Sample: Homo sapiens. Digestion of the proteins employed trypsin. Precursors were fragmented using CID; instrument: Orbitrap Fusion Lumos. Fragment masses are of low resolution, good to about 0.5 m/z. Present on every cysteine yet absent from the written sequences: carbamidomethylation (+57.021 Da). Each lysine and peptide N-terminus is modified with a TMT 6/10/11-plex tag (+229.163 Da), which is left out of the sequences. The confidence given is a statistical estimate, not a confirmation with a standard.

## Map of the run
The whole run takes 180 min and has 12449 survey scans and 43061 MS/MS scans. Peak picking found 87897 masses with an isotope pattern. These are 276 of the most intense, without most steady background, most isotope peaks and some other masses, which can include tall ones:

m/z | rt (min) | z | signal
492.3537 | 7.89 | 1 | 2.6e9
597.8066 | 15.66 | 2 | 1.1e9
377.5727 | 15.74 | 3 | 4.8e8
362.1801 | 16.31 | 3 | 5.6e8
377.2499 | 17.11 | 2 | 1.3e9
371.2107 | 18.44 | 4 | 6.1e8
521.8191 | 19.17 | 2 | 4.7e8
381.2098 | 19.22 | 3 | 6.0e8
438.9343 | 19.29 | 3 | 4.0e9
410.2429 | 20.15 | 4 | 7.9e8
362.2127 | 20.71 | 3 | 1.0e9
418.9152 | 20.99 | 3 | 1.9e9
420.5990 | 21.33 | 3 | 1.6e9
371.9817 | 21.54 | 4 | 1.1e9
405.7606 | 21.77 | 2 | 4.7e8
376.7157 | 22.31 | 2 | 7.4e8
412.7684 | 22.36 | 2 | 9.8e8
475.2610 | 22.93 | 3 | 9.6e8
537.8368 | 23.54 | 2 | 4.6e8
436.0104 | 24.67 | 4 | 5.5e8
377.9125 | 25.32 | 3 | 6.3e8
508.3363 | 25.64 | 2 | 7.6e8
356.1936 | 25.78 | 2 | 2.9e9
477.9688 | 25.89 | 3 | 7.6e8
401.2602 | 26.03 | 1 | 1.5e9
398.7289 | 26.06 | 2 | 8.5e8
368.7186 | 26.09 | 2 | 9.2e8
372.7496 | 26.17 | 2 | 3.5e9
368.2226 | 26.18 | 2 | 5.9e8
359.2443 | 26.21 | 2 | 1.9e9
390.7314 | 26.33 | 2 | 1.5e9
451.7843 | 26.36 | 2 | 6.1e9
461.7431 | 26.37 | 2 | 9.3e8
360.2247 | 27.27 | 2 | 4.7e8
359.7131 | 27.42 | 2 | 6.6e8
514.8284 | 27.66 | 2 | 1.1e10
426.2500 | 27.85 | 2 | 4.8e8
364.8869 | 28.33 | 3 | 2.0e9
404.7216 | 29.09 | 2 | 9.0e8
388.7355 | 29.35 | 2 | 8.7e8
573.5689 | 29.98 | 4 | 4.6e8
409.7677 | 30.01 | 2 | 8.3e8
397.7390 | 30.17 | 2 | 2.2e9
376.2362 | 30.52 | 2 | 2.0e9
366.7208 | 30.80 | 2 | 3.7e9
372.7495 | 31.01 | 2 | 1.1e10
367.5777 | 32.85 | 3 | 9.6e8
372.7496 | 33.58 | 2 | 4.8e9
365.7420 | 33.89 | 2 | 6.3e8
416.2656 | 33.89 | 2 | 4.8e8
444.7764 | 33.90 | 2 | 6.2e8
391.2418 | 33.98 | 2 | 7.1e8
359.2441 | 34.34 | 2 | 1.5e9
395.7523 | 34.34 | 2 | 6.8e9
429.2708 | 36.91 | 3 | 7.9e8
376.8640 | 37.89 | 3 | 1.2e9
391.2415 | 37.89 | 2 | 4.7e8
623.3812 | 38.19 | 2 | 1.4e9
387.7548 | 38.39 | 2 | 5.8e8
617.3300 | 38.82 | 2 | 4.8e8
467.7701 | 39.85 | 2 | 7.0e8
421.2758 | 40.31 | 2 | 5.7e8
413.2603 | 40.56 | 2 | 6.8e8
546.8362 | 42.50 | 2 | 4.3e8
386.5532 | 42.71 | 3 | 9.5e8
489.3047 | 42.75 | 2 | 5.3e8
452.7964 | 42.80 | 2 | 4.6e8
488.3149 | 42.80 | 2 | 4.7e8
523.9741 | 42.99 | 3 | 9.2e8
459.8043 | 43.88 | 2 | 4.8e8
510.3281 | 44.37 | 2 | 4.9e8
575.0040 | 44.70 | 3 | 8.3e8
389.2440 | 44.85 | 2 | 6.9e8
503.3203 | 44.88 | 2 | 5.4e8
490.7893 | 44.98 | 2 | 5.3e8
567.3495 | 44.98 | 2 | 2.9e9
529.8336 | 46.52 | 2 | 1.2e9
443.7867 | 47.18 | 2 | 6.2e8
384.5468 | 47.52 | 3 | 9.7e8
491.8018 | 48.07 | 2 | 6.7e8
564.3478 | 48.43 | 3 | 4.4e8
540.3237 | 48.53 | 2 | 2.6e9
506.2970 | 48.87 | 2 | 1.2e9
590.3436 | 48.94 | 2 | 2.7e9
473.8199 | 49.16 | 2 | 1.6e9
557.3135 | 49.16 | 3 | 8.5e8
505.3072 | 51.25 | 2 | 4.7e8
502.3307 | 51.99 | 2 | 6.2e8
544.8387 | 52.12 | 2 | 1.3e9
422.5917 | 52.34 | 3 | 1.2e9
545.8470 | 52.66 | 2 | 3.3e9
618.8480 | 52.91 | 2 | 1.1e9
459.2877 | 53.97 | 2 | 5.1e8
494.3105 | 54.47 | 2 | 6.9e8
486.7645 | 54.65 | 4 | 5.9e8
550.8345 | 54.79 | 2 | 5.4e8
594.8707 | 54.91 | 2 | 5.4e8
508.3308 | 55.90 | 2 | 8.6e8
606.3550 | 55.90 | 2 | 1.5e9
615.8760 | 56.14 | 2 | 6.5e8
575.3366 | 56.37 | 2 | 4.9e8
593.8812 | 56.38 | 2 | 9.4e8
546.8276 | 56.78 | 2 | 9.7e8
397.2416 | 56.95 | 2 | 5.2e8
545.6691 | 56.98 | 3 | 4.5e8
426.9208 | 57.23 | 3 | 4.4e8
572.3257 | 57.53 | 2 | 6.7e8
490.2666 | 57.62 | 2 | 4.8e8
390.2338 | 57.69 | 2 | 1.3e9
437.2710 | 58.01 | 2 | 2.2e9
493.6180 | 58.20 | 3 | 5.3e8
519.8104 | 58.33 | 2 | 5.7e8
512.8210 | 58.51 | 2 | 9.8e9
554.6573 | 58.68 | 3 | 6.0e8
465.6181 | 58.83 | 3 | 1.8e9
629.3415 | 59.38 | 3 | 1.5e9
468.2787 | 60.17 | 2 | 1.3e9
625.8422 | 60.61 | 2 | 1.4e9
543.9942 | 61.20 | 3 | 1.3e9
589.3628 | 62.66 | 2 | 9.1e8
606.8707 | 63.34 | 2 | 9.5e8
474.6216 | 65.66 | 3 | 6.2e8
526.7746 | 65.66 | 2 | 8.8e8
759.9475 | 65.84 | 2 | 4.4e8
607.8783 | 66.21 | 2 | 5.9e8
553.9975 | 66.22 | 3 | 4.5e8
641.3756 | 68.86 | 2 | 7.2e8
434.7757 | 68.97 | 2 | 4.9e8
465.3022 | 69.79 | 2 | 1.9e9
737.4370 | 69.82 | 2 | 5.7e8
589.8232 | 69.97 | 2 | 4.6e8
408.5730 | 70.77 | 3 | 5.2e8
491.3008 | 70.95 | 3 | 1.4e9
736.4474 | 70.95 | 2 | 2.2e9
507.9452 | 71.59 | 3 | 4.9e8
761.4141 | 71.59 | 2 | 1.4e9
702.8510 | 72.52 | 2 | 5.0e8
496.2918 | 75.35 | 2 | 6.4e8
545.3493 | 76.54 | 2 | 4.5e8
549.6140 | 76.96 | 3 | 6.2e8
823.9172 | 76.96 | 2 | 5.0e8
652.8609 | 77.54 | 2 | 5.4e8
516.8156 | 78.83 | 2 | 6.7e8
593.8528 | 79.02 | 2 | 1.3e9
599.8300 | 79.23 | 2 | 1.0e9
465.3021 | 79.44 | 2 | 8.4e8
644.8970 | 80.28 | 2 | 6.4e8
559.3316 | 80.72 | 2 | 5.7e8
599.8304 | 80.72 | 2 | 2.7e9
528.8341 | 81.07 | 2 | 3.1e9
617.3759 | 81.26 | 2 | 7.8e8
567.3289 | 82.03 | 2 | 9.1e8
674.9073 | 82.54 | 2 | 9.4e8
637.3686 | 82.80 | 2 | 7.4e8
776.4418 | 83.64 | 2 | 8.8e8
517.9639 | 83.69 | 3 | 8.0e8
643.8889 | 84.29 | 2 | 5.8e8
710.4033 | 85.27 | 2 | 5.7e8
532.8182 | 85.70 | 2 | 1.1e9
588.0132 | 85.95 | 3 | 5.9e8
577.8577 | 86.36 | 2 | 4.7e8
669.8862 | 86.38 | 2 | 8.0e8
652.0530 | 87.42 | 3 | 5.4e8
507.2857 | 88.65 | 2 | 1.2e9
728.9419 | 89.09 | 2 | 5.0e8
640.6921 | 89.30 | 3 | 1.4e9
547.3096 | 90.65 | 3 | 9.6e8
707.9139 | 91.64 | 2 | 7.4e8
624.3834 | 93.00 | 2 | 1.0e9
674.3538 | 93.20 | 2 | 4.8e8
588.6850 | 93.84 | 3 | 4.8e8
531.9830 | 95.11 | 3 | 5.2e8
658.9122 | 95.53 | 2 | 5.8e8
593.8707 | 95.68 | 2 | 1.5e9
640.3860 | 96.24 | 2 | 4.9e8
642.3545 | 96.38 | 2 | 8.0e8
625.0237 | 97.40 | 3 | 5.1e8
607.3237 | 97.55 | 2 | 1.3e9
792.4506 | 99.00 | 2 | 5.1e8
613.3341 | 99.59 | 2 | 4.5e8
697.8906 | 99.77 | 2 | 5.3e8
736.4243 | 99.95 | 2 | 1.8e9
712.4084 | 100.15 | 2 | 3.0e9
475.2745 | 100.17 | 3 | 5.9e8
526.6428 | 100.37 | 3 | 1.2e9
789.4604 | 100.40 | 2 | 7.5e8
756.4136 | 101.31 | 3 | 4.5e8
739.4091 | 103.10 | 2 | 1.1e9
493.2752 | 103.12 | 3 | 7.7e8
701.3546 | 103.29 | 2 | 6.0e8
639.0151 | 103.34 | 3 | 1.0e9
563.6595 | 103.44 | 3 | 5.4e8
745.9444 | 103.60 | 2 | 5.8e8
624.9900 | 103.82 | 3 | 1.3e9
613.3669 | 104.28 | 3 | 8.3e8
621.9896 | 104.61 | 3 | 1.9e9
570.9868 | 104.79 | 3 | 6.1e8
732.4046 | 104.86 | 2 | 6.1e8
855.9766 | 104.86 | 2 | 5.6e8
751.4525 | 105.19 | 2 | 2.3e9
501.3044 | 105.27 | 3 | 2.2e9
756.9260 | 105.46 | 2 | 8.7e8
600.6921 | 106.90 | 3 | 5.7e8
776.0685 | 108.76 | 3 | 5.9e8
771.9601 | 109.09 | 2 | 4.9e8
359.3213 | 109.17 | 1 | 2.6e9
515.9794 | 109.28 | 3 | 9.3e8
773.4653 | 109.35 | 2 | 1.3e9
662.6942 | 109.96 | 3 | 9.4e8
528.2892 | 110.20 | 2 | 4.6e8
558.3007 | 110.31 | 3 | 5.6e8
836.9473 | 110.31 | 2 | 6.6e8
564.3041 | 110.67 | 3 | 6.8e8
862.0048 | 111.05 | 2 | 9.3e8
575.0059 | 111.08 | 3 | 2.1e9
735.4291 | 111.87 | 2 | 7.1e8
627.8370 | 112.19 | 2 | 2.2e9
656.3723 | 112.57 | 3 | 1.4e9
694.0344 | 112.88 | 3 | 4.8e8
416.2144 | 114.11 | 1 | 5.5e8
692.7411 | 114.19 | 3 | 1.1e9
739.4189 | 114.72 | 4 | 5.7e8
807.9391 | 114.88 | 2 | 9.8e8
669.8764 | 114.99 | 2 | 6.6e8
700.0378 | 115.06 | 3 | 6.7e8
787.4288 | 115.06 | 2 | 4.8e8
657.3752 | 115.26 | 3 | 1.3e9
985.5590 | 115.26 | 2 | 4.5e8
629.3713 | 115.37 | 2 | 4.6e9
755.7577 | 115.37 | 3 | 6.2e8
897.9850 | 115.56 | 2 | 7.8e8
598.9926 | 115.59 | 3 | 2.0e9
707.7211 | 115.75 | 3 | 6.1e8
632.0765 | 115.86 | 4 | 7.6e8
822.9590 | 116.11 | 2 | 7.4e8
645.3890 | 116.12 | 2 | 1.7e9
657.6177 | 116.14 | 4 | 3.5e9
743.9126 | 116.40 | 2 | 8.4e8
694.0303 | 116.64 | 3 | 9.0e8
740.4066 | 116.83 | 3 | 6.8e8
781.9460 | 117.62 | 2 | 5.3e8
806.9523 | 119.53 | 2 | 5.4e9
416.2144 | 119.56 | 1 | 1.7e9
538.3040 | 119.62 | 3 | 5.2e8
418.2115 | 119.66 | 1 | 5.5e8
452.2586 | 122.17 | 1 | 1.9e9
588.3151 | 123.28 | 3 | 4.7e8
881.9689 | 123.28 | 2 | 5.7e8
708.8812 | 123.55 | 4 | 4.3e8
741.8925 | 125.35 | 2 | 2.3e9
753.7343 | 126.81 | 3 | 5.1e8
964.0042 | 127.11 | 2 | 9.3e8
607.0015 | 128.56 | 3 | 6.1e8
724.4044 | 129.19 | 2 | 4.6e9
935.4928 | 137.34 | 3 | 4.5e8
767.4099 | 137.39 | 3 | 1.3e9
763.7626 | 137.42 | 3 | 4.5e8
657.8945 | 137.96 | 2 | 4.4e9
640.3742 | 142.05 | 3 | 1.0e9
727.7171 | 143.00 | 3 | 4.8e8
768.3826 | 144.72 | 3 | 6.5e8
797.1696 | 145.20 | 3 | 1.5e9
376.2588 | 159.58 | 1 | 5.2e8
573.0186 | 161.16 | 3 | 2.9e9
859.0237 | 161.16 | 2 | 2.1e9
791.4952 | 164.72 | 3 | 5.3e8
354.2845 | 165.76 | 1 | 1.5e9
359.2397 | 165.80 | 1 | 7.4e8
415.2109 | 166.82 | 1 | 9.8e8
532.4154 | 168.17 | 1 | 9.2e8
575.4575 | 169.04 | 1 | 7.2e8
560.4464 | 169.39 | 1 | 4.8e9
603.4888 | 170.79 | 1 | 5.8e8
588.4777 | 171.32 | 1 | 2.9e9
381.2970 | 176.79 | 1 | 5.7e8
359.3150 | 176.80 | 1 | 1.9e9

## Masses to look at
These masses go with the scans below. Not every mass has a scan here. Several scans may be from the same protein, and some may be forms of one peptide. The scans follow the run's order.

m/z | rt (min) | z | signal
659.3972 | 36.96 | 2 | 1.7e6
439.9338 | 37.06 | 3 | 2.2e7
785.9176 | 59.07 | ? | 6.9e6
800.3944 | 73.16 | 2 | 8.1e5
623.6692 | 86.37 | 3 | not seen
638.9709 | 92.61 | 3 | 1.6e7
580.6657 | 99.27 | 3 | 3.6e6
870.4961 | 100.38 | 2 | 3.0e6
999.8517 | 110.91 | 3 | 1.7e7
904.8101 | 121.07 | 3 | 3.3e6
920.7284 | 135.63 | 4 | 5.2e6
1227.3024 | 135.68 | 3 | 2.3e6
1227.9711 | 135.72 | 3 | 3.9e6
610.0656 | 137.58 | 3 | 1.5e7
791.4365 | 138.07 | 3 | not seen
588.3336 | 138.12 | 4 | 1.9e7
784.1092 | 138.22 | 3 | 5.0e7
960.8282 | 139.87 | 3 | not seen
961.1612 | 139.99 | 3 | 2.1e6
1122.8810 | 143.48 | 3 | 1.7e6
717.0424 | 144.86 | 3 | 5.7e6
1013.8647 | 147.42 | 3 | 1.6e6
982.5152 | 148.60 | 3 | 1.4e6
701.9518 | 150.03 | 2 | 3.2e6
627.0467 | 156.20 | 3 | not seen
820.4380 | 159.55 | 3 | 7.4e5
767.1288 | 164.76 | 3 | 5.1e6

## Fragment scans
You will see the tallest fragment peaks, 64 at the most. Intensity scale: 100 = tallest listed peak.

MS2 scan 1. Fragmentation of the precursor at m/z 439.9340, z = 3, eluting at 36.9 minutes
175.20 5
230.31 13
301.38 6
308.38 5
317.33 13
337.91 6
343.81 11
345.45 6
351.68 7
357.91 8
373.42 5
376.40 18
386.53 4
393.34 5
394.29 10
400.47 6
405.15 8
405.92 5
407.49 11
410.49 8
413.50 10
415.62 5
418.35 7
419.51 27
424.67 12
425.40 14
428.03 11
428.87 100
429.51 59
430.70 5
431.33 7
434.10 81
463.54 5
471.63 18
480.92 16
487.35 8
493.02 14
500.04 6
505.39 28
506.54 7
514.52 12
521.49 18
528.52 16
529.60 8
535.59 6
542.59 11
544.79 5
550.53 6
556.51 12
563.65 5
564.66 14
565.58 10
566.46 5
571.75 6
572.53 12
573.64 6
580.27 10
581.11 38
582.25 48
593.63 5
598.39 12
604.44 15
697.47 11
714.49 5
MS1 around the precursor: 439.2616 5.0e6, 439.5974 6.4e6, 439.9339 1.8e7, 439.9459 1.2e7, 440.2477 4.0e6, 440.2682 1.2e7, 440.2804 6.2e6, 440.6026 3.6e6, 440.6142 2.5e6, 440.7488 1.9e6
Fragment matches:
- 376.40: y_1
- 505.39: y_2
- 604.44: y_3
- 714.49: b_4
- 357.91: b_4^2
- 407.49: b_5^2
- 487.35: y_2-H2O
- 598.39: b_3-NH3
- 434.10: precursor-H2O^3
- 506.54: y_2+i
Candidates:
#1 RNDVVEK - 98%

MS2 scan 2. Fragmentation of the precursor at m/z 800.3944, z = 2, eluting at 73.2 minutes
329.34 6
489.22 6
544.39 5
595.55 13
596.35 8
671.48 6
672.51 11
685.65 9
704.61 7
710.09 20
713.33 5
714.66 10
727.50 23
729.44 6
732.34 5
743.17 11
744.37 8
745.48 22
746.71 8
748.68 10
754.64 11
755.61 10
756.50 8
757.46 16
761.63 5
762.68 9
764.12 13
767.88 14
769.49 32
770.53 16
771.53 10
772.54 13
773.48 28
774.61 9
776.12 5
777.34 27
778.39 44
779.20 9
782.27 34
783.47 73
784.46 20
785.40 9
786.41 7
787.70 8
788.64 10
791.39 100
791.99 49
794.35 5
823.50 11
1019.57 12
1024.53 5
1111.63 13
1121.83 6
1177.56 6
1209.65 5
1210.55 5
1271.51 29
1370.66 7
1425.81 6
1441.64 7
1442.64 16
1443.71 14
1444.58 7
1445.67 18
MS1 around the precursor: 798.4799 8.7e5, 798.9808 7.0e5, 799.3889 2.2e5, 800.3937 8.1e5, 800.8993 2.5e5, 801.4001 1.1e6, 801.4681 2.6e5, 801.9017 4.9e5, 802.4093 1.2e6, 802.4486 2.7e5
Fragment matches:
- 777.34: y_7
- 1024.53: y_9
- 1111.63: y_10
- 1271.51: y_11
- 329.34: b_1
- 489.22: b_2
- 823.50: b_5
- 1019.57: b_7
- 1177.56: b_9
- 1425.81: b_11
- 791.39: precursor-H2O^2
Candidates:
#1 VCSSCPVGTFTR - 99%

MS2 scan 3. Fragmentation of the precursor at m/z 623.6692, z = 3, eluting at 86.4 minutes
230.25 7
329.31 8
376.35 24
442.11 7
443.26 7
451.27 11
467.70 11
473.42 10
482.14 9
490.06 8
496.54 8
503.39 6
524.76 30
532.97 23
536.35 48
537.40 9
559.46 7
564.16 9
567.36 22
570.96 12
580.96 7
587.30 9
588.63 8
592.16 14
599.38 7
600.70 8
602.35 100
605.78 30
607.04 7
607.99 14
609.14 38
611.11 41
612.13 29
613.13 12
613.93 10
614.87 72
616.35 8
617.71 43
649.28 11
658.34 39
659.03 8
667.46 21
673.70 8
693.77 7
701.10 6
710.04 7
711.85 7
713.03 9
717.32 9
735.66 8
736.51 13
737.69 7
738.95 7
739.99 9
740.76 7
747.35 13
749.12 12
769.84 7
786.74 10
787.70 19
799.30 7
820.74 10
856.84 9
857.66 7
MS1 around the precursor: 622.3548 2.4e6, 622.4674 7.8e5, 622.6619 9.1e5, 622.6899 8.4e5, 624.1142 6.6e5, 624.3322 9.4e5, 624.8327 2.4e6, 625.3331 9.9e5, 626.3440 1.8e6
Fragment matches:
- 376.35: y_1
- 536.35: y_2
- 649.28: y_3
- 736.51: y_4
- 503.39: b_7^2
- 567.36: b_8^2
- 611.11: b_9^2
- 667.46: b_10^2
- 658.34: b_10-H2O^2
- 617.71: precursor-H2O^3
- 537.40: y_2+i
- 737.69: y_4+i
Candidates:
#1 EGYQLGQQSLCK - 90%

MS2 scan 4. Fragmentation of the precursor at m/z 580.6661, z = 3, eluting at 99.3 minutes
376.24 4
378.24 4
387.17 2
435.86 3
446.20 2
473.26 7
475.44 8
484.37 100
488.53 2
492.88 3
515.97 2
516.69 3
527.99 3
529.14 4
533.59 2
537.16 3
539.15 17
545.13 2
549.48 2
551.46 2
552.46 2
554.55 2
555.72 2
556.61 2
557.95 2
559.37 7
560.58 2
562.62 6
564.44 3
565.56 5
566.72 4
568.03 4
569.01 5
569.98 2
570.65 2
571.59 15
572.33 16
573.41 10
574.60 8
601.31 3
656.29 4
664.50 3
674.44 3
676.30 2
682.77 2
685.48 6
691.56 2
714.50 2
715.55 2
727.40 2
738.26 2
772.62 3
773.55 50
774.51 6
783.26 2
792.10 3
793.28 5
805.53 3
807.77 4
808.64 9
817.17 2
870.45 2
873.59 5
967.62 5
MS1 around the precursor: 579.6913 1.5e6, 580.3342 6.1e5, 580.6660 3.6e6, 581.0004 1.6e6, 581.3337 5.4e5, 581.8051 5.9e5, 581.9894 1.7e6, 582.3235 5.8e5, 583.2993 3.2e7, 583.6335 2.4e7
Fragment matches:
- 674.44: b_4
- 484.37: y_9^2 or b_7^2
- 773.55: y_7 or b_5
Candidates:
#1 IETTVPPSGLNLNR - 90%

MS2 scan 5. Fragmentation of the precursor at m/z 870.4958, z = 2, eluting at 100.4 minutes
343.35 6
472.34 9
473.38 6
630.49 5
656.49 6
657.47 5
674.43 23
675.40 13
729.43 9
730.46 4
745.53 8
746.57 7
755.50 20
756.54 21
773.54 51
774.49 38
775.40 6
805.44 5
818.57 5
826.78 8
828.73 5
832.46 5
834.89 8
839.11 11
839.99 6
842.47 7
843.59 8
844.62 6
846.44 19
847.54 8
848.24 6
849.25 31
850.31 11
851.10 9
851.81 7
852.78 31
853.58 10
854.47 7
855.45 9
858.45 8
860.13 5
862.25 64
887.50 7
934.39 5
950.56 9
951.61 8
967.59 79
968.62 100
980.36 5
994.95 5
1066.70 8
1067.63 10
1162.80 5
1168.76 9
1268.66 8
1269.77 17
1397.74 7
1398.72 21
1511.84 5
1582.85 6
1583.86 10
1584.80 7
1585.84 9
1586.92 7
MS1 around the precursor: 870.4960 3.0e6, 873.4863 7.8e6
Fragment matches:
- 967.59: y_9
- 1066.70: y_10
- 1268.66: y_12
- 1397.74: y_13
- 343.35: b_1
- 472.34: b_2
- 674.43: b_4
- 950.56: y_9-NH3
- 656.49: b_4-H2O
- 745.53: a_5
- 842.47: a_6
- 755.50: b_5-H2O or y_7-H2O
- 756.54: y_7-NH3 or b_5-NH3
- 773.54: b_5 or y_7
Candidates:
#1 IETTVPPSGLNLNR - 90%

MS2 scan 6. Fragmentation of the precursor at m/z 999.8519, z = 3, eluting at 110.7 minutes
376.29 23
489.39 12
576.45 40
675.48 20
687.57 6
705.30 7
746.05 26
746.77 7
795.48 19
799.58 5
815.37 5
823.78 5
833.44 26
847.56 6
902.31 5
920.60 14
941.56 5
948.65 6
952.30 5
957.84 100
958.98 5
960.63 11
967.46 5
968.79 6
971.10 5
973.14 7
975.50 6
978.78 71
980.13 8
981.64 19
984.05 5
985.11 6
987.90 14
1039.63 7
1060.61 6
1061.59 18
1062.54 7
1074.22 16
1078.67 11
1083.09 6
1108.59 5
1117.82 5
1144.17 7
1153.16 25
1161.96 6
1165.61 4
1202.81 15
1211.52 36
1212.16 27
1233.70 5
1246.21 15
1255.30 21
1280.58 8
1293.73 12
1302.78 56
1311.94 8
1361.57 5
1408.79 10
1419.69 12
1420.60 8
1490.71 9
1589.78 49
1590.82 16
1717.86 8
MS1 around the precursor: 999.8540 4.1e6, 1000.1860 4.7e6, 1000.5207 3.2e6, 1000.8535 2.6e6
Fragment matches:
- 376.29: y_1
- 489.39: y_2
- 576.45: y_3
- 675.48: y_4
- 833.44: y_6
- 920.60: y_7
- 1078.67: y_9
- 1165.61: y_10
- 1280.58: y_11
- 1408.79: y_13
- 687.57: b_5
- 847.56: b_6
- 948.65: b_7
- 1061.59: b_8
- 1233.70: b_10
- 1419.69: b_12
- 1490.71: b_13
- 746.05: b_13^2
- 1589.78: b_14
- 795.48: b_14^2
- 1717.86: b_16
- 960.63: b_18^2
- 1039.63: b_20^2
- 1083.09: b_21^2
- 1161.96: b_23^2
- 1211.52: b_24^2
- 1255.30: b_25^2
- 1311.94: b_26^2
- 1060.61: y_9-H2O
- 980.13: b_19-H2O^2
- 1074.22: b_21-H2O^2
- 1153.16: b_23-H2O^2
- 1202.81: b_24-H2O^2
- 1246.21: b_25-H2O^2
- 1302.78: b_26-H2O^2
- 1062.54: b_8+i
- 1420.60: b_12+i
- 1590.82: b_14+i
Candidates:
#1 LATTACTLGDGEAVGADSGTSSAVSLK - 99%

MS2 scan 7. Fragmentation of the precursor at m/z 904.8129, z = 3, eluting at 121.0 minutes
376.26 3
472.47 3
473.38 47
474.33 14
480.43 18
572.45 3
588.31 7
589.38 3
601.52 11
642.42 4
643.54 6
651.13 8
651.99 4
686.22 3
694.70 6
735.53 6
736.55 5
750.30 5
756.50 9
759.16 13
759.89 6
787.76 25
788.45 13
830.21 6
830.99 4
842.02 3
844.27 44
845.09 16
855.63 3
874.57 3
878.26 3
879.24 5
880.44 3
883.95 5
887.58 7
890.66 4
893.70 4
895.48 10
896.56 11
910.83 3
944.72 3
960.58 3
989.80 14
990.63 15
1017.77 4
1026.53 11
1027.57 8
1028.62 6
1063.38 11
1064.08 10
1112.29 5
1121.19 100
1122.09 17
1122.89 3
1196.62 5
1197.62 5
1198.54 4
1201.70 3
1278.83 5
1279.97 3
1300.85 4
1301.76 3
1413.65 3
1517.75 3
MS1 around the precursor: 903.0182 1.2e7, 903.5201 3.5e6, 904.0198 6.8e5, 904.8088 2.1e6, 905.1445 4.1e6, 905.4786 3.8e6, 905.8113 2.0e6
Fragment matches:
- 376.26: y_1
- 473.38: y_2
- 588.31: y_3
- 735.53: y_4
- 895.48: y_5
- 1026.53: y_6
- 1196.62: y_8
- 756.50: y_11^2
- 480.43: b_5^2
- 1201.70: b_7
- 601.52: b_7^2
- 1300.85: b_8
- 759.16: b_10^2
- 787.76: b_11^2
- 844.27: b_12^2
- 989.80: b_14^2
- 990.63: y_15-H2O^2
- 1063.38: b_15^2 or y_17^2
- 474.33: y_2+i
- 589.38: y_3+i
- 1027.57: y_6+i
- 1197.62: y_8+i
- 1301.76: b_8+i
Candidates:
#1 KAGEDLEVSEGLMCFDPK - 99%

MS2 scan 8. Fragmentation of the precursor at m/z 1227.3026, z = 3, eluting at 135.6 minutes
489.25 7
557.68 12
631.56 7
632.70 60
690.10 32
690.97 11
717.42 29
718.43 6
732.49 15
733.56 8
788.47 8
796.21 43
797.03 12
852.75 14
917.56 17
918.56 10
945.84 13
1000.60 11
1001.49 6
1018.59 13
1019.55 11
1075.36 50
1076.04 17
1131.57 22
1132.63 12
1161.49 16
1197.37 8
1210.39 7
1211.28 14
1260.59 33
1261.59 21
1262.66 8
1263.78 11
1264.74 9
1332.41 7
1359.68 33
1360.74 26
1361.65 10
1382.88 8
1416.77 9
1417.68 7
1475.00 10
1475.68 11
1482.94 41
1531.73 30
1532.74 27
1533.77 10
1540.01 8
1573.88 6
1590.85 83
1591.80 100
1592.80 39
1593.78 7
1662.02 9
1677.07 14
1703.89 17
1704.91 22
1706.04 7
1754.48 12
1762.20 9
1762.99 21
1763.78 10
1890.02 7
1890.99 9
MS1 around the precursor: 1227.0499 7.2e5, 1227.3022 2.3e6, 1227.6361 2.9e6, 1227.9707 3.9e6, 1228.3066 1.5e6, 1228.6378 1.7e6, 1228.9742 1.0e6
Fragment matches:
- 732.49: y_6
- 1263.78: y_9
- 632.70: y_9^2
- 690.10: y_10^2
- 1590.85: y_12
- 796.21: y_12^2
- 1703.89: y_13
- 852.75: y_13^2
- 1890.02: y_15
- 945.84: y_15^2
- 1075.36: y_17^2
- 1161.49: y_19^2
- 1540.01: y_26^2
- 489.25: b_2
- 717.42: b_4
- 788.47: b_5
- 917.56: b_6
- 1018.59: b_7
- 1131.57: b_8
- 1260.59: b_9
- 1359.68: b_10
- 1416.77: b_11
- 1531.73: b_12
- 1475.00: b_23^2
- 1573.88: y_12-NH3
- 718.43: b_4+i
- 733.56: y_6+i
- 918.56: b_6+i
- 1261.59: b_9+i
- 1264.74: y_9+i
- 1417.68: b_11+i
- 1532.74: b_12+i
- 1591.80: y_12+i
- 1704.91: y_13+i
- 1890.99: y_15+i
Candidates:
#1 VCIDAETLEVGDCVSVIPDDSSKPLYLAR - 99%

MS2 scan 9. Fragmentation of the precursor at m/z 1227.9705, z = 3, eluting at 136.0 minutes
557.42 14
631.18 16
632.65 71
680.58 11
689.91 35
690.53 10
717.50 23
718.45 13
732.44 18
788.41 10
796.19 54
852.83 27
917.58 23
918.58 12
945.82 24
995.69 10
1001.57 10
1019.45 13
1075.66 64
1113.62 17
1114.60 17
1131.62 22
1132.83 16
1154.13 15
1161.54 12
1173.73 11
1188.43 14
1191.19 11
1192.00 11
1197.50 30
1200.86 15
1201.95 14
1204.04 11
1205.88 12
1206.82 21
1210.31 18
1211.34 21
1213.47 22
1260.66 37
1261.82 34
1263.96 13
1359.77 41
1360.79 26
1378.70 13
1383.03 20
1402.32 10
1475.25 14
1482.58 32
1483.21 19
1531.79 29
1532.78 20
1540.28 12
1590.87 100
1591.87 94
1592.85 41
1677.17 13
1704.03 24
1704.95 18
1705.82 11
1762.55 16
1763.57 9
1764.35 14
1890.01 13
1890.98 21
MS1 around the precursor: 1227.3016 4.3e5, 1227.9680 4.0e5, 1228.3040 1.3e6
Fragment matches:
- 732.44: y_6
- 1263.96: y_9
- 632.65: y_9^2
- 1378.70: y_10
- 689.91: y_10^2
- 1590.87: y_12
- 796.19: y_12^2
- 1704.03: y_13
- 1890.01: y_15
- 945.82: y_15^2
- 1161.54: y_19^2
- 1482.58: y_25^2
- 717.50: b_4
- 788.41: b_5
- 917.58: b_6
- 1131.62: b_8
- 1260.66: b_9
- 1359.77: b_10
- 680.58: b_10^2
- 1531.79: b_12
- 1113.62: b_8-H2O
- 718.45: b_4+i
- 918.58: b_6+i
- 1261.82: b_9+i
- 1532.78: b_12+i
- 1591.87: y_12+i
- 1704.95: y_13+i
Candidates:
#1 VCIDAETLEVGDCVSVIPDDSSKPLYLAR via the M+2 peak - 99%

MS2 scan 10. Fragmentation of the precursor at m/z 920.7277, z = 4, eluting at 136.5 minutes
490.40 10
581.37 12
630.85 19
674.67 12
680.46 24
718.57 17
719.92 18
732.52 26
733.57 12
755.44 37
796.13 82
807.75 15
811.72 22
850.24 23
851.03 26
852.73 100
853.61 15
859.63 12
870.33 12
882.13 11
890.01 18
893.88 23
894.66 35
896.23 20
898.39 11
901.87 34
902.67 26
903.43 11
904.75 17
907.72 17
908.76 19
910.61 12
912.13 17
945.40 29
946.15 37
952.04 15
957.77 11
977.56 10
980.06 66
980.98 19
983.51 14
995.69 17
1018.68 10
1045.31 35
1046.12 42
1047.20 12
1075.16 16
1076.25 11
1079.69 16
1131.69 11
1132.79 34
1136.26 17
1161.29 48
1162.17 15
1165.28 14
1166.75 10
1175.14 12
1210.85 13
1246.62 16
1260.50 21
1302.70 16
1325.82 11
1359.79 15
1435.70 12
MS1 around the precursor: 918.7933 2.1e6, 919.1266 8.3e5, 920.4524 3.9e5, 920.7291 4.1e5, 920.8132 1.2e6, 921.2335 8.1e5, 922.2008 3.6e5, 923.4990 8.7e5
Same neutral mass as scan 8, in a different charge state. Shared peaks include that scan's b_9, b_10, y_6, y_12^2, y_13^2, y_15^2, y_17^2 and y_19^2.
Fragment matches:
- 732.52: y_6
- 796.13: y_12^2
- 852.73: y_13^2
- 901.87: y_14^2
- 945.40: y_15^2
- 1075.16: y_17^2
- 1132.79: y_18^2
- 755.44: y_18^3
- 1161.29: y_19^2
- 1210.85: y_20^2
- 807.75: y_20^3
- 1018.68: b_7
- 1131.69: b_8
- 1260.50: b_9
- 1359.79: b_10
- 896.23: b_14^2
- 1045.31: b_17^2
- 980.06: b_16-H2O^2
- 630.85: y_15^3 or b_9^2
- 733.57: y_6+i
Candidates:
#1 VCIDAETLEVGDCVSVIPDDSSKPLYLAR - 90%

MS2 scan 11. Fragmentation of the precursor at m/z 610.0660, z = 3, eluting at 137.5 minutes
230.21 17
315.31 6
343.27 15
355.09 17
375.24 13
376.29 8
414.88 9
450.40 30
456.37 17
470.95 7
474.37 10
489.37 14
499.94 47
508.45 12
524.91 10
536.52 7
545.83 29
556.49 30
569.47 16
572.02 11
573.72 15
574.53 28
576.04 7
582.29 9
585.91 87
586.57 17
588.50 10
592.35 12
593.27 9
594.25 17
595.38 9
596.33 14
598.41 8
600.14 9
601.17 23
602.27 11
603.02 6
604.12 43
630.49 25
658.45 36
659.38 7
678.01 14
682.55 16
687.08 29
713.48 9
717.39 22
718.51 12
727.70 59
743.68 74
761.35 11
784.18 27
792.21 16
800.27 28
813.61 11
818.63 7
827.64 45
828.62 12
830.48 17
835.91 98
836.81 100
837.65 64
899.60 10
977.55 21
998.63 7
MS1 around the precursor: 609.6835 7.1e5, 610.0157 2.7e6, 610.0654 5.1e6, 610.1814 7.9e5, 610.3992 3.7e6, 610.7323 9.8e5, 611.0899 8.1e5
Fragment matches:
- 375.24: y_3
- 474.37: y_4
- 658.45: y_6
- 508.45: y_7^2
- 573.72: y_8^2
- 630.49: y_9^2
- 687.08: y_10^2
- 743.68: y_11^2
- 343.27: b_1
- 456.37: b_2
- 569.47: b_3
- 682.55: b_4
- 813.61: b_5
- 585.91: b_6^2
- 727.70: b_9^2
- 784.18: b_10^2
- 827.64: b_11^2
- 998.63: y_7-NH3
- 818.63: b_11-H2O^2
- 315.31: a_1
- 678.01: b_8^2 or y_10-H2O^2
- 604.12: precursor-H2O^3
- 659.38: y_6+i
Candidates:
#1 ILLLMKPSVLSR - 99%

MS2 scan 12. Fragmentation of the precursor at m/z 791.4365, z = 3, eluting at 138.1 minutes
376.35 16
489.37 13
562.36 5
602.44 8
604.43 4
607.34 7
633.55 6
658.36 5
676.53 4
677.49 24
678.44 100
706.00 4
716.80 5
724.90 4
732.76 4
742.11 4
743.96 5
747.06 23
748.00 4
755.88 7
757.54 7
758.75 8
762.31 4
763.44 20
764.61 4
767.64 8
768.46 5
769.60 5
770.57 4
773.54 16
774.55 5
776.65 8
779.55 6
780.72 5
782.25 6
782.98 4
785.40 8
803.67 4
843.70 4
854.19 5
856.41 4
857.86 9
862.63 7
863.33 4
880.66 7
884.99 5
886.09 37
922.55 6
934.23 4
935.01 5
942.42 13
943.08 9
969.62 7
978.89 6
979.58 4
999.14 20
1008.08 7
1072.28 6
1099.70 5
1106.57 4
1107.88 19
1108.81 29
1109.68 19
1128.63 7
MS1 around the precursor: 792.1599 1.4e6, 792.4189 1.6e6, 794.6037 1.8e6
Fragment matches:
- 376.35: y_1
- 604.43: y_3
- 767.64: y_4
- 880.66: y_5
- 1128.63: y_7
- 857.86: y_13^2
- 922.55: y_14^2
- 658.36: b_4
- 757.54: b_5
- 747.06: b_12^2
- 999.14: b_16^2
- 862.63: y_5-H2O
Candidates:
#1 GEIEVVTSSLPELYVEK, carrying a sodium ion in place of a proton (+21.982 Da) at an undetermined site - 40%

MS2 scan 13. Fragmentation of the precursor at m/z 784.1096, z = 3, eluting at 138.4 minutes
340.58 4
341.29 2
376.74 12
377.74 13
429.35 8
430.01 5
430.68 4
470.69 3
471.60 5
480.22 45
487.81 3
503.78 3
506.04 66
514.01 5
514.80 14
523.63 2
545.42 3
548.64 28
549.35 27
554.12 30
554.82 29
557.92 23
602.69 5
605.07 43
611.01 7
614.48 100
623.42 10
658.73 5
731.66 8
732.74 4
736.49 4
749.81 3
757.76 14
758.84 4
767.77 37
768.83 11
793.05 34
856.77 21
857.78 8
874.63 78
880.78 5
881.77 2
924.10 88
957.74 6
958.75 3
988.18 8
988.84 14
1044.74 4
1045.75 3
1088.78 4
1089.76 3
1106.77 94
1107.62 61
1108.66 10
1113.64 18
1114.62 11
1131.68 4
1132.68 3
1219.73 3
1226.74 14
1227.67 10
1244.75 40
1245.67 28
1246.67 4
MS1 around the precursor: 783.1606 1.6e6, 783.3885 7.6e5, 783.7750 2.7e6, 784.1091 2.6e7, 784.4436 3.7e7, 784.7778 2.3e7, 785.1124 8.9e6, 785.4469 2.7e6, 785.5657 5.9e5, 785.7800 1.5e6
Fragment matches:
- 376.74: y_1
- 767.77: y_4
- 880.78: y_5
- 1106.77: y_7
- 554.12: y_7^2
- 658.73: b_4
- 757.76: b_5
- 856.77: b_6
- 957.74: b_7
- 1044.74: b_8
- 1131.68: b_9
- 1244.75: b_10
- 988.18: b_16^2
- 749.81: y_4-H2O
- 1088.78: y_7-H2O
- 514.01: b_8-H2O^2
- 758.84: b_5+i
- 768.83: y_4+i
- 857.78: b_6+i
- 881.77: y_5+i
- 958.75: b_7+i
- 1045.75: b_8+i
- 1107.62: y_7+i
- 1132.68: b_9+i
- 1245.67: b_10+i
Candidates:
#1 GEIEVVTSSLPELYVEK - 99%

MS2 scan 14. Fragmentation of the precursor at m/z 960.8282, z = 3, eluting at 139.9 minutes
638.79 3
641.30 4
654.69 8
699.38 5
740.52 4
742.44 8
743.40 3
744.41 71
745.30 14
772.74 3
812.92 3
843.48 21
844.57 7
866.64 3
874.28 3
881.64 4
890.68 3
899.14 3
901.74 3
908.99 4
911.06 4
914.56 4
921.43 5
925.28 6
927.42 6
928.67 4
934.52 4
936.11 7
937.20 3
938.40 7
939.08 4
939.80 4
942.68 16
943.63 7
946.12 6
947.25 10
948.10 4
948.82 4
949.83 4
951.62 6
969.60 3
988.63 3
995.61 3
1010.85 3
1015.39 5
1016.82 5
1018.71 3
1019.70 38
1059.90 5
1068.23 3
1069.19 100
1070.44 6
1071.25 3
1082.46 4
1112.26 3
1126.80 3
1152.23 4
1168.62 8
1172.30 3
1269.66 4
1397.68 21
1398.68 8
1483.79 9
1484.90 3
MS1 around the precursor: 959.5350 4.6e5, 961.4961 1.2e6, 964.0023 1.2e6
Fragment matches:
- 744.41: y_6
- 843.48: y_7
- 1126.80: y_10
- 1483.79: y_13
- 742.44: y_13^2
- 938.40: b_7
- 1168.62: b_9
- 1269.66: b_10
- 1397.68: b_12
- 699.38: b_12^2
- 1019.70: b_18^2
- 1069.19: b_19^2
- 921.43: b_7-NH3
- 745.30: y_6+i
- 844.57: y_7+i
- 1398.68: b_12+i
- 1484.90: y_13+i
Candidates:
#1 SSSYVQGMVTGAPMEGLLVPEETLR - 90%

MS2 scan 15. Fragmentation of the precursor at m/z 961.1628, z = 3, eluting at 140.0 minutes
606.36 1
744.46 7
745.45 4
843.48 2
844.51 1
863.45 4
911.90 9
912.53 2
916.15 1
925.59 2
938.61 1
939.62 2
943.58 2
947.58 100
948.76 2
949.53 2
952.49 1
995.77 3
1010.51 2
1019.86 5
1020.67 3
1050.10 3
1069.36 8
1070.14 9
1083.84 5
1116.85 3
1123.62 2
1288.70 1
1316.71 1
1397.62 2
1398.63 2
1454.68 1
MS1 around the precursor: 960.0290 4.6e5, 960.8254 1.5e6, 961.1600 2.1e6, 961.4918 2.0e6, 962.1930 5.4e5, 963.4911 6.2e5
Fragment matches:
- 744.46: y_6
- 1397.62: b_12
- 1019.86: b_18^2
- 939.62: y_8-NH3
- 863.45: b_6-H2O
- 745.45: y_6+i
- 1398.63: b_12+i
Candidates:
#1 SSSYVQGMVTGAPMEGLLVPEETLR via the M+1 peak - 60%

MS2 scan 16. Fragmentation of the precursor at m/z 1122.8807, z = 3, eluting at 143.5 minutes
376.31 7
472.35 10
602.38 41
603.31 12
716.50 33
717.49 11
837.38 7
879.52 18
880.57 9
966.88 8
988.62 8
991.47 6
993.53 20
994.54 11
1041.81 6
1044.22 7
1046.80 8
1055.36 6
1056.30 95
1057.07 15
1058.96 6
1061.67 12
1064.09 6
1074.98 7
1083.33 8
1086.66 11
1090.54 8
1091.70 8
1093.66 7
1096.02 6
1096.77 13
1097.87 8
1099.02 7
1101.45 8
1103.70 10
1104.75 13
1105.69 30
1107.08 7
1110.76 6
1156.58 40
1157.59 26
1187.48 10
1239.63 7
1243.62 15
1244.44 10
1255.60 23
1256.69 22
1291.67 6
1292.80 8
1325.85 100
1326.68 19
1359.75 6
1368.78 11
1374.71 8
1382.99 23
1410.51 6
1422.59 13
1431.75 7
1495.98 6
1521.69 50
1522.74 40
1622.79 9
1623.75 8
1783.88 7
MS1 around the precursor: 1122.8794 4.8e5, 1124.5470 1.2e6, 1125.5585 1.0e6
Fragment matches:
- 376.31: y_1
- 602.38: y_3
- 716.50: y_4
- 879.52: y_5
- 993.53: y_6
- 1156.58: y_7
- 1255.60: y_8
- 1368.78: y_9
- 1096.02: y_16^2
- 472.35: b_2
- 1061.67: b_7
- 1291.67: b_9
- 1422.59: b_10
- 1521.69: b_11
- 1622.79: b_12
- 1056.30: b_16^2
- 1105.69: b_17^2
- 1187.48: b_18^2
- 1325.85: b_20^2
- 1382.99: b_21^2
- 1495.98: b_23^2
- 1086.66: y_16-H2O^2
- 1096.77: b_17-H2O^2
- 603.31: y_3+i
- 717.49: y_4+i
- 880.57: y_5+i
- 994.54: y_6+i
- 1157.59: y_7+i
- 1256.69: y_8+i
- 1522.74: b_11+i
- 1623.75: b_12+i
Candidates:
#1 LEPESYLDDMVTCSQIVYNYNPEK via the M+1 peak - 85%
#2 LEPESYLDDMVTCSQ(+0.98)IVYNYNPEK - 10%

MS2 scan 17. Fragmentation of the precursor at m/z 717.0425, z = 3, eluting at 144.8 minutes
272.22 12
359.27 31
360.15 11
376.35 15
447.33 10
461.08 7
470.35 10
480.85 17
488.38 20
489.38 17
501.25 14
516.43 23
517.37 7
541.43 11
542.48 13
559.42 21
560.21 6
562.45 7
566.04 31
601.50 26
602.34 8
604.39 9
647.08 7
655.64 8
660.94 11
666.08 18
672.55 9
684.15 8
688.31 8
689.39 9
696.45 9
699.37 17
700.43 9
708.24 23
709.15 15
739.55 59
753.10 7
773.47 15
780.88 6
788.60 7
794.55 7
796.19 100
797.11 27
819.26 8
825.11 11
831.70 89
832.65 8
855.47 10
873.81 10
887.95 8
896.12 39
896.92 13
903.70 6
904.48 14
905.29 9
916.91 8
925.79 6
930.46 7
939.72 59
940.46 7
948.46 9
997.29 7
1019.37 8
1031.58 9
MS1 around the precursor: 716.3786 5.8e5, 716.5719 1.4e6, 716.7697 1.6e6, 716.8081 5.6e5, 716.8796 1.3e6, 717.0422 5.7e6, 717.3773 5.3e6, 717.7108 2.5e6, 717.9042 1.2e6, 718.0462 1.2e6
Fragment matches:
- 272.22: y_2
- 359.27: y_3
- 488.38: y_4
- 559.42: y_5
- 672.55: y_6
- 948.46: y_8
- 773.47: y_15^2
- 604.39: b_3
- 1031.58: b_8
- 566.04: b_9^2
- 601.50: b_10^2
- 666.08: b_11^2
- 739.55: b_12^2
- 796.19: b_13^2
- 831.70: b_14^2
- 896.12: b_15^2
- 939.72: b_16^2
- 470.35: y_4-H2O
- 541.43: y_5-H2O
- 360.15: y_3+i
Candidates:
#1 LTCEGAVAVAEFIAESPR - 99%

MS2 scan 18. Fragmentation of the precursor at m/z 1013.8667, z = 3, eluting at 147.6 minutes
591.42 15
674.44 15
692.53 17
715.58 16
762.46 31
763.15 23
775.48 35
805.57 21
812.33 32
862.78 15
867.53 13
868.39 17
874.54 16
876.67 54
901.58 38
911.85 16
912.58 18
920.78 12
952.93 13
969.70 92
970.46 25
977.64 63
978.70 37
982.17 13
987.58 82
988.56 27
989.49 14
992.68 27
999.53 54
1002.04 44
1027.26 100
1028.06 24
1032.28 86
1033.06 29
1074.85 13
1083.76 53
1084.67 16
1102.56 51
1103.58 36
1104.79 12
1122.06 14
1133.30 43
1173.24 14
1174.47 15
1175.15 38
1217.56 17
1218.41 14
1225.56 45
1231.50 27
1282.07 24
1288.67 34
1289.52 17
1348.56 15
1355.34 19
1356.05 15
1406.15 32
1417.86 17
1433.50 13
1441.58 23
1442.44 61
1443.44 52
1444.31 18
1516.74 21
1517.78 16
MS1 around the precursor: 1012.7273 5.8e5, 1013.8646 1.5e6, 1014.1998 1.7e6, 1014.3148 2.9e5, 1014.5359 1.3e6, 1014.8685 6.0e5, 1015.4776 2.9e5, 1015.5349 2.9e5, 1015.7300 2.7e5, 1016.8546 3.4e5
Fragment matches:
- 775.48: y_7
- 874.54: y_8
- 987.58: y_9
- 1102.56: y_10
- 1217.56: y_11
- 1288.67: y_12
- 1417.86: y_13
- 1516.74: y_14
- 1032.28: y_18^2
- 1225.56: y_22^2
- 1355.34: y_24^2
- 591.42: b_3
- 692.53: b_4
- 805.57: b_5
- 977.64: b_7
- 762.46: b_11^2
- 812.33: b_12^2
- 876.67: b_13^2
- 911.85: b_14^2
- 969.70: b_15^2
- 1027.26: b_16^2
- 1083.76: b_17^2
- 1133.30: b_18^2
- 1433.50: b_24^2
- 867.53: b_13-H2O^2
- 674.44: y_6 or b_4-H2O
- 1174.47: y_21^2 or b_19-H2O^2
- 978.70: b_7+i
- 988.56: y_9+i
- 1103.58: y_10+i
- 1218.41: y_11+i
- 1289.52: y_12+i
- 1517.78: y_14+i
Candidates:
#1 TFITIGDRNFEVEADDLVTISELGR - 99%

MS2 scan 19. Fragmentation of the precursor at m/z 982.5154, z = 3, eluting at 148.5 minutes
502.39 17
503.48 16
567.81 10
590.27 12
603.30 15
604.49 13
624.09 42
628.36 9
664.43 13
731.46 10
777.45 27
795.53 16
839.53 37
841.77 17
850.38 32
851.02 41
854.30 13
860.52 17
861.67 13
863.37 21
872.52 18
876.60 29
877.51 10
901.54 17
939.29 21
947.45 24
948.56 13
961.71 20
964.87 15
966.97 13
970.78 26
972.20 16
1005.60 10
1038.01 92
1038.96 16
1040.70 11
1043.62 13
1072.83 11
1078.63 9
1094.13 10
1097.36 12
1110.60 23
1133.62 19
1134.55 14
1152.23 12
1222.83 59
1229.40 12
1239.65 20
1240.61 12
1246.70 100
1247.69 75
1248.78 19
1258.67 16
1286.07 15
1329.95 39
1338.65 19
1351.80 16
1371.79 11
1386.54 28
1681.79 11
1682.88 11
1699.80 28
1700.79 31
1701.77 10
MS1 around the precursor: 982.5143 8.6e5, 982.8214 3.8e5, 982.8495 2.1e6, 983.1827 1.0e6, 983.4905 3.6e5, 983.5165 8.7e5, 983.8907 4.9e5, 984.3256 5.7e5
Fragment matches:
- 502.39: y_4
- 603.30: y_5
- 731.46: y_6
- 860.52: y_7
- 947.45: y_8
- 1110.60: y_9
- 1239.65: y_10
- 1338.65: y_11
- 1699.80: y_14
- 850.38: y_14^2
- 664.43: b_4
- 777.45: b_5
- 876.60: b_6
- 1005.60: b_7
- 1133.62: b_8
- 1246.70: b_9
- 624.09: b_9^2
- 854.30: b_13^2
- 1043.62: b_16^2
- 1222.83: b_19^2
- 1386.54: b_22^2
- 1681.79: y_14-H2O
- 795.53: b_12-H2O^2
- 1329.95: b_21^2 or y_22^2
- 877.51: b_6+i
- 948.56: y_8+i
- 1134.55: b_8+i
- 1240.61: y_10+i
- 1247.69: b_9+i
- 1682.88: y_14-H2O+i
- 1700.79: y_14+i
Candidates:
#1 GTLYIVEQIPTYVEYSEQTDVLR - 99%

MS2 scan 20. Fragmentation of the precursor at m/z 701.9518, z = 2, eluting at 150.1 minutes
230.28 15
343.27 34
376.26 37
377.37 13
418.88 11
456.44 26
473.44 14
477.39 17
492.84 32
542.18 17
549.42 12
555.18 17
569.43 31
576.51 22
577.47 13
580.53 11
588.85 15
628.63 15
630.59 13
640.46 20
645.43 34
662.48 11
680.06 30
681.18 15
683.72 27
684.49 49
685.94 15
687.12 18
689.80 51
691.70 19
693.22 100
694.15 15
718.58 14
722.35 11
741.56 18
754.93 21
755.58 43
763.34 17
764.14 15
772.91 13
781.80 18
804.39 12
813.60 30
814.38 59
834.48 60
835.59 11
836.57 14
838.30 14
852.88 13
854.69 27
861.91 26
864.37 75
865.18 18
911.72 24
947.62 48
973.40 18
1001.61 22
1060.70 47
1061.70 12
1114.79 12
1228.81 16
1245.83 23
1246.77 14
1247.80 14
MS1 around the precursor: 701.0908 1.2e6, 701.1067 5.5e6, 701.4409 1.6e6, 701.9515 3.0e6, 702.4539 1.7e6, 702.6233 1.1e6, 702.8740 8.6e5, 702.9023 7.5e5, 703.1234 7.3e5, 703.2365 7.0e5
Fragment matches:
- 549.42: y_4
- 662.48: y_5
- 763.34: y_6
- 834.48: y_7
- 947.62: y_8
- 1060.70: y_9
- 343.27: b_1
- 456.44: b_2
- 569.43: b_3
- 640.46: b_4
- 741.56: b_5
- 854.69: b_6
- 1001.61: b_7
- 1114.79: b_8
- 1228.81: b_9
- 645.43: y_5-NH3
- 836.57: b_6-H2O
- 693.22: precursor-H2O^2
- 835.59: y_7+i
- 1061.70: y_9+i
Candidates:
#1 LLIATIFLNR - 99%

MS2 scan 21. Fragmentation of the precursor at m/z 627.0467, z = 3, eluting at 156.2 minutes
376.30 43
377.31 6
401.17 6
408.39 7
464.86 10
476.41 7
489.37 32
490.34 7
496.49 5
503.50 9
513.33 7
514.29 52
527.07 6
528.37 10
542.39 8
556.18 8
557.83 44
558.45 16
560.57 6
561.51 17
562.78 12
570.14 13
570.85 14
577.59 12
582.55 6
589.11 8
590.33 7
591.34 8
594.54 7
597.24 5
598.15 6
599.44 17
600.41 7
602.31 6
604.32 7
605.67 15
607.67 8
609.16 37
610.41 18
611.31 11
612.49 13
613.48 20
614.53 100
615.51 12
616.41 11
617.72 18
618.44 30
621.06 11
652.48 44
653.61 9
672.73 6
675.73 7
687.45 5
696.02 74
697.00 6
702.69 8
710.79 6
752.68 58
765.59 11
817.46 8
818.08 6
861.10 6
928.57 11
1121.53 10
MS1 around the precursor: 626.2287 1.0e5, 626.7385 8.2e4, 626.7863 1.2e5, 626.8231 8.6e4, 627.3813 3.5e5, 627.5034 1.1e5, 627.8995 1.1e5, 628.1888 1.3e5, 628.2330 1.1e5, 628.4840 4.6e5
Fragment matches:
- 376.30: y_1
- 489.37: y_2
- 652.48: y_3
- 765.59: y_4
- 476.41: y_5^2
- 408.39: b_6^2
- 928.57: b_7
- 464.86: b_7^2
- 557.83: b_8^2
- 614.53: b_9^2
- 696.02: b_10^2
- 752.68: b_11^2
- 605.67: b_9-H2O^2
- 621.06: precursor-H2O^3
- 377.31: y_1+i
- 490.34: y_2+i
- 653.61: y_3+i
Candidates:
#1 AAIMQALWLYIK - 90%

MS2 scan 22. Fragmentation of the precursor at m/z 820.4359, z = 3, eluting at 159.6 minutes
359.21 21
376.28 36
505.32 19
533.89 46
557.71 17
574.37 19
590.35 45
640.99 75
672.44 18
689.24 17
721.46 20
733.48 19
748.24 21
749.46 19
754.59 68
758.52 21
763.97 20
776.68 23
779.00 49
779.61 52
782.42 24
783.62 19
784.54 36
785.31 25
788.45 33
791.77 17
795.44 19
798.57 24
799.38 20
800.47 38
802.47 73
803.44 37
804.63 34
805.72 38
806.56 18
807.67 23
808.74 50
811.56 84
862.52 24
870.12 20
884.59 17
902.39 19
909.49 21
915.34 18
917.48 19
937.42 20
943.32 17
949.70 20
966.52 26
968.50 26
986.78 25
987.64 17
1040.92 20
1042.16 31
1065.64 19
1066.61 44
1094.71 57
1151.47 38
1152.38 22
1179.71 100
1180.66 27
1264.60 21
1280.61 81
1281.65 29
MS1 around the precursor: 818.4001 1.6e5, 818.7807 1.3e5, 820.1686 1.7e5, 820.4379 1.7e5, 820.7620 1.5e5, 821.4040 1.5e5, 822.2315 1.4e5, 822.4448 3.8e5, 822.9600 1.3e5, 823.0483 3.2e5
Fragment matches:
- 359.21: y_3
- 574.37: y_5
- 721.46: y_6
- 884.59: y_7
- 1280.61: y_10
- 640.99: y_10^2
- 862.52: b_6
- 1066.61: b_8
- 1179.71: b_9
- 590.35: b_9^2
- 788.45: b_12^2
- 870.12: b_13^2
- 1094.71: b_17^2
- 779.61: b_12-H2O^2
- 1042.16: b_16-H2O^2
- 1180.66: b_9+i
- 1281.65: y_10+i
Candidates:
#1 TALM(+15.99)SLFGIPLWYFSQSPR - 90%

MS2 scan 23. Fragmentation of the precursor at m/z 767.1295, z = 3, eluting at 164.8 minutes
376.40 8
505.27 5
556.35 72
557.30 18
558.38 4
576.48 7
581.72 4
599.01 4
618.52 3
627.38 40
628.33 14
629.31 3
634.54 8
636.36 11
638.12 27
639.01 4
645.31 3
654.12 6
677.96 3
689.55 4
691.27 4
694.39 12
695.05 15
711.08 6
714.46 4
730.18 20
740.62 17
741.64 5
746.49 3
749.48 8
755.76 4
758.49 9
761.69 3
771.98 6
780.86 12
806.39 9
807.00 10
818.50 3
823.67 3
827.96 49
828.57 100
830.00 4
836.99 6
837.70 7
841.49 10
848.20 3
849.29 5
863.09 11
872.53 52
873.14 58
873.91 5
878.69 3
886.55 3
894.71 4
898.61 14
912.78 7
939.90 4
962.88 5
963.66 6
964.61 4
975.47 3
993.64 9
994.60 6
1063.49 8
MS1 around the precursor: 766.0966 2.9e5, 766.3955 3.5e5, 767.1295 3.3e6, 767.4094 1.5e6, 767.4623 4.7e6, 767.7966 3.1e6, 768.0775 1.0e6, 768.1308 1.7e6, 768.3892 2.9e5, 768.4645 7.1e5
Fragment matches:
- 556.35: y_5
- 627.38: y_6
- 740.62: y_7
- 841.49: y_8
- 654.12: y_13^2
- 993.64: b_7
- 638.12: b_10^2
- 694.39: b_11^2
- 730.18: b_12^2
- 780.86: b_13^2
- 836.99: b_14^2
- 872.53: b_15^2
- 1063.49: b_19^2
- 827.96: b_14-H2O^2
- 557.30: y_5+i
- 628.33: y_6+i
- 741.64: y_7+i
- 994.60: b_7+i
Candidates:
#1 FLAAFTLPALLATLAPQGVR - 90%

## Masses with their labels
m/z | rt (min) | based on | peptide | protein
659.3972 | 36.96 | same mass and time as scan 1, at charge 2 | RNDVVEK | TNFRSF21
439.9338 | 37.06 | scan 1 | RNDVVEK | TNFRSF21
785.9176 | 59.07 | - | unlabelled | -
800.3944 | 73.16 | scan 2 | VCSSCPVGTFTR | TNFRSF21
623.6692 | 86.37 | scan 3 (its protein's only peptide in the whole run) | EGYQLGQQSLCK | SETX (rests on one peptide)
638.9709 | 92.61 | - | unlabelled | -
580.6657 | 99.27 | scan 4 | IETTVPPSGLNLNR | DNMT1
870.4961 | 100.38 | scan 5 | IETTVPPSGLNLNR | DNMT1
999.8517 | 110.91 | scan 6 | LATTACTLGDGEAVGADSGTSSAVSLK | SUN1
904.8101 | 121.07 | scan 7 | KAGEDLEVSEGLMCFDPK | ASCC3
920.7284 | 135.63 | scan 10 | VCIDAETLEVGDCVSVIPDDSSKPLYLAR | DNMT1
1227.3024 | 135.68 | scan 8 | VCIDAETLEVGDCVSVIPDDSSKPLYLAR | DNMT1
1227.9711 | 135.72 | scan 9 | VCIDAETLEVGDCVSVIPDDSSKPLYLAR via the M+2 peak | DNMT1
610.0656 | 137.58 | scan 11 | ILLLMKPSVLSR | GBF1
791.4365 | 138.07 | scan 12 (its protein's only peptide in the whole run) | GEIEVVTSSLPELYVEK + a sodium ion in place of a proton (+21.982 Da) (site open) (only a guess) | PWP2, if the peptide is right (rests on one peptide)
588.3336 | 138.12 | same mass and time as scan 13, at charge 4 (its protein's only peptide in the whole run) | GEIEVVTSSLPELYVEK | PWP2 (rests on one peptide)
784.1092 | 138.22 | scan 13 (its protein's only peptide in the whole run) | GEIEVVTSSLPELYVEK | PWP2 (rests on one peptide)
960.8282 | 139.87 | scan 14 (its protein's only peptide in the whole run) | SSSYVQGMVTGAPMEGLLVPEETLR | ELF4 (rests on one peptide)
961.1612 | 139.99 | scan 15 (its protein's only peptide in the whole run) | SSSYVQGMVTGAPMEGLLVPEETLR via the M+1 peak (uncertain) | ELF4, if the peptide is right (rests on one peptide)
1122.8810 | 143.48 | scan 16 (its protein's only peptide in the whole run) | LEPESYLDDMVTCSQIVYNYNPEK via the M+1 peak | SETX (rests on one peptide)
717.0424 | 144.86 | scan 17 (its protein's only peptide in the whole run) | LTCEGAVAVAEFIAESPR | PPP1R37 (rests on one peptide)
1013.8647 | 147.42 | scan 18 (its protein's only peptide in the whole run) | TFITIGDRNFEVEADDLVTISELGR | MAP2K3 (rests on one peptide)
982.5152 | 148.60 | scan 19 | GTLYIVEQIPTYVEYSEQTDVLR | PLBD1
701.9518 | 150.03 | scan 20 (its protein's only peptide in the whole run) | LLIATIFLNR | MBD4 (rests on one peptide)
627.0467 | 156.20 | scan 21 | AAIMQALWLYIK | SMARCD2
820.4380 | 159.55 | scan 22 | TALM(+15.99)SLFGIPLWYFSQSPR | SUN1
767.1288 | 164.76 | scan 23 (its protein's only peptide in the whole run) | FLAAFTLPALLATLAPQGVR | SNAPC4 (rests on one peptide)

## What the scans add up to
- Scans 1 and 2: 2 peptides of Tumor necrosis factor receptor superfamily member 21 (TNFRSF21, O75509). These scans cover residues 87-98 and 487-493 of its 655 residues.
- Scans 3 and 16: 2 peptides of Probable helicase senataxin (SETX, Q7Z333). These scans cover residues 340-363 and 545-556 of its 2677 residues.
- Scans 4, 5, 8, 9 and 10: 2 peptides of DNA (cytosine-5)-methyltransferase 1 (DNMT1, P26358). These scans cover residues 531-544 and 750-778 of its 1616 residues.
- Scans 6 and 22: 2 peptides of SUN domain-containing protein 1 (SUN1, O94901). These scans cover residues 58-84 and 638-656 of its 785 residues.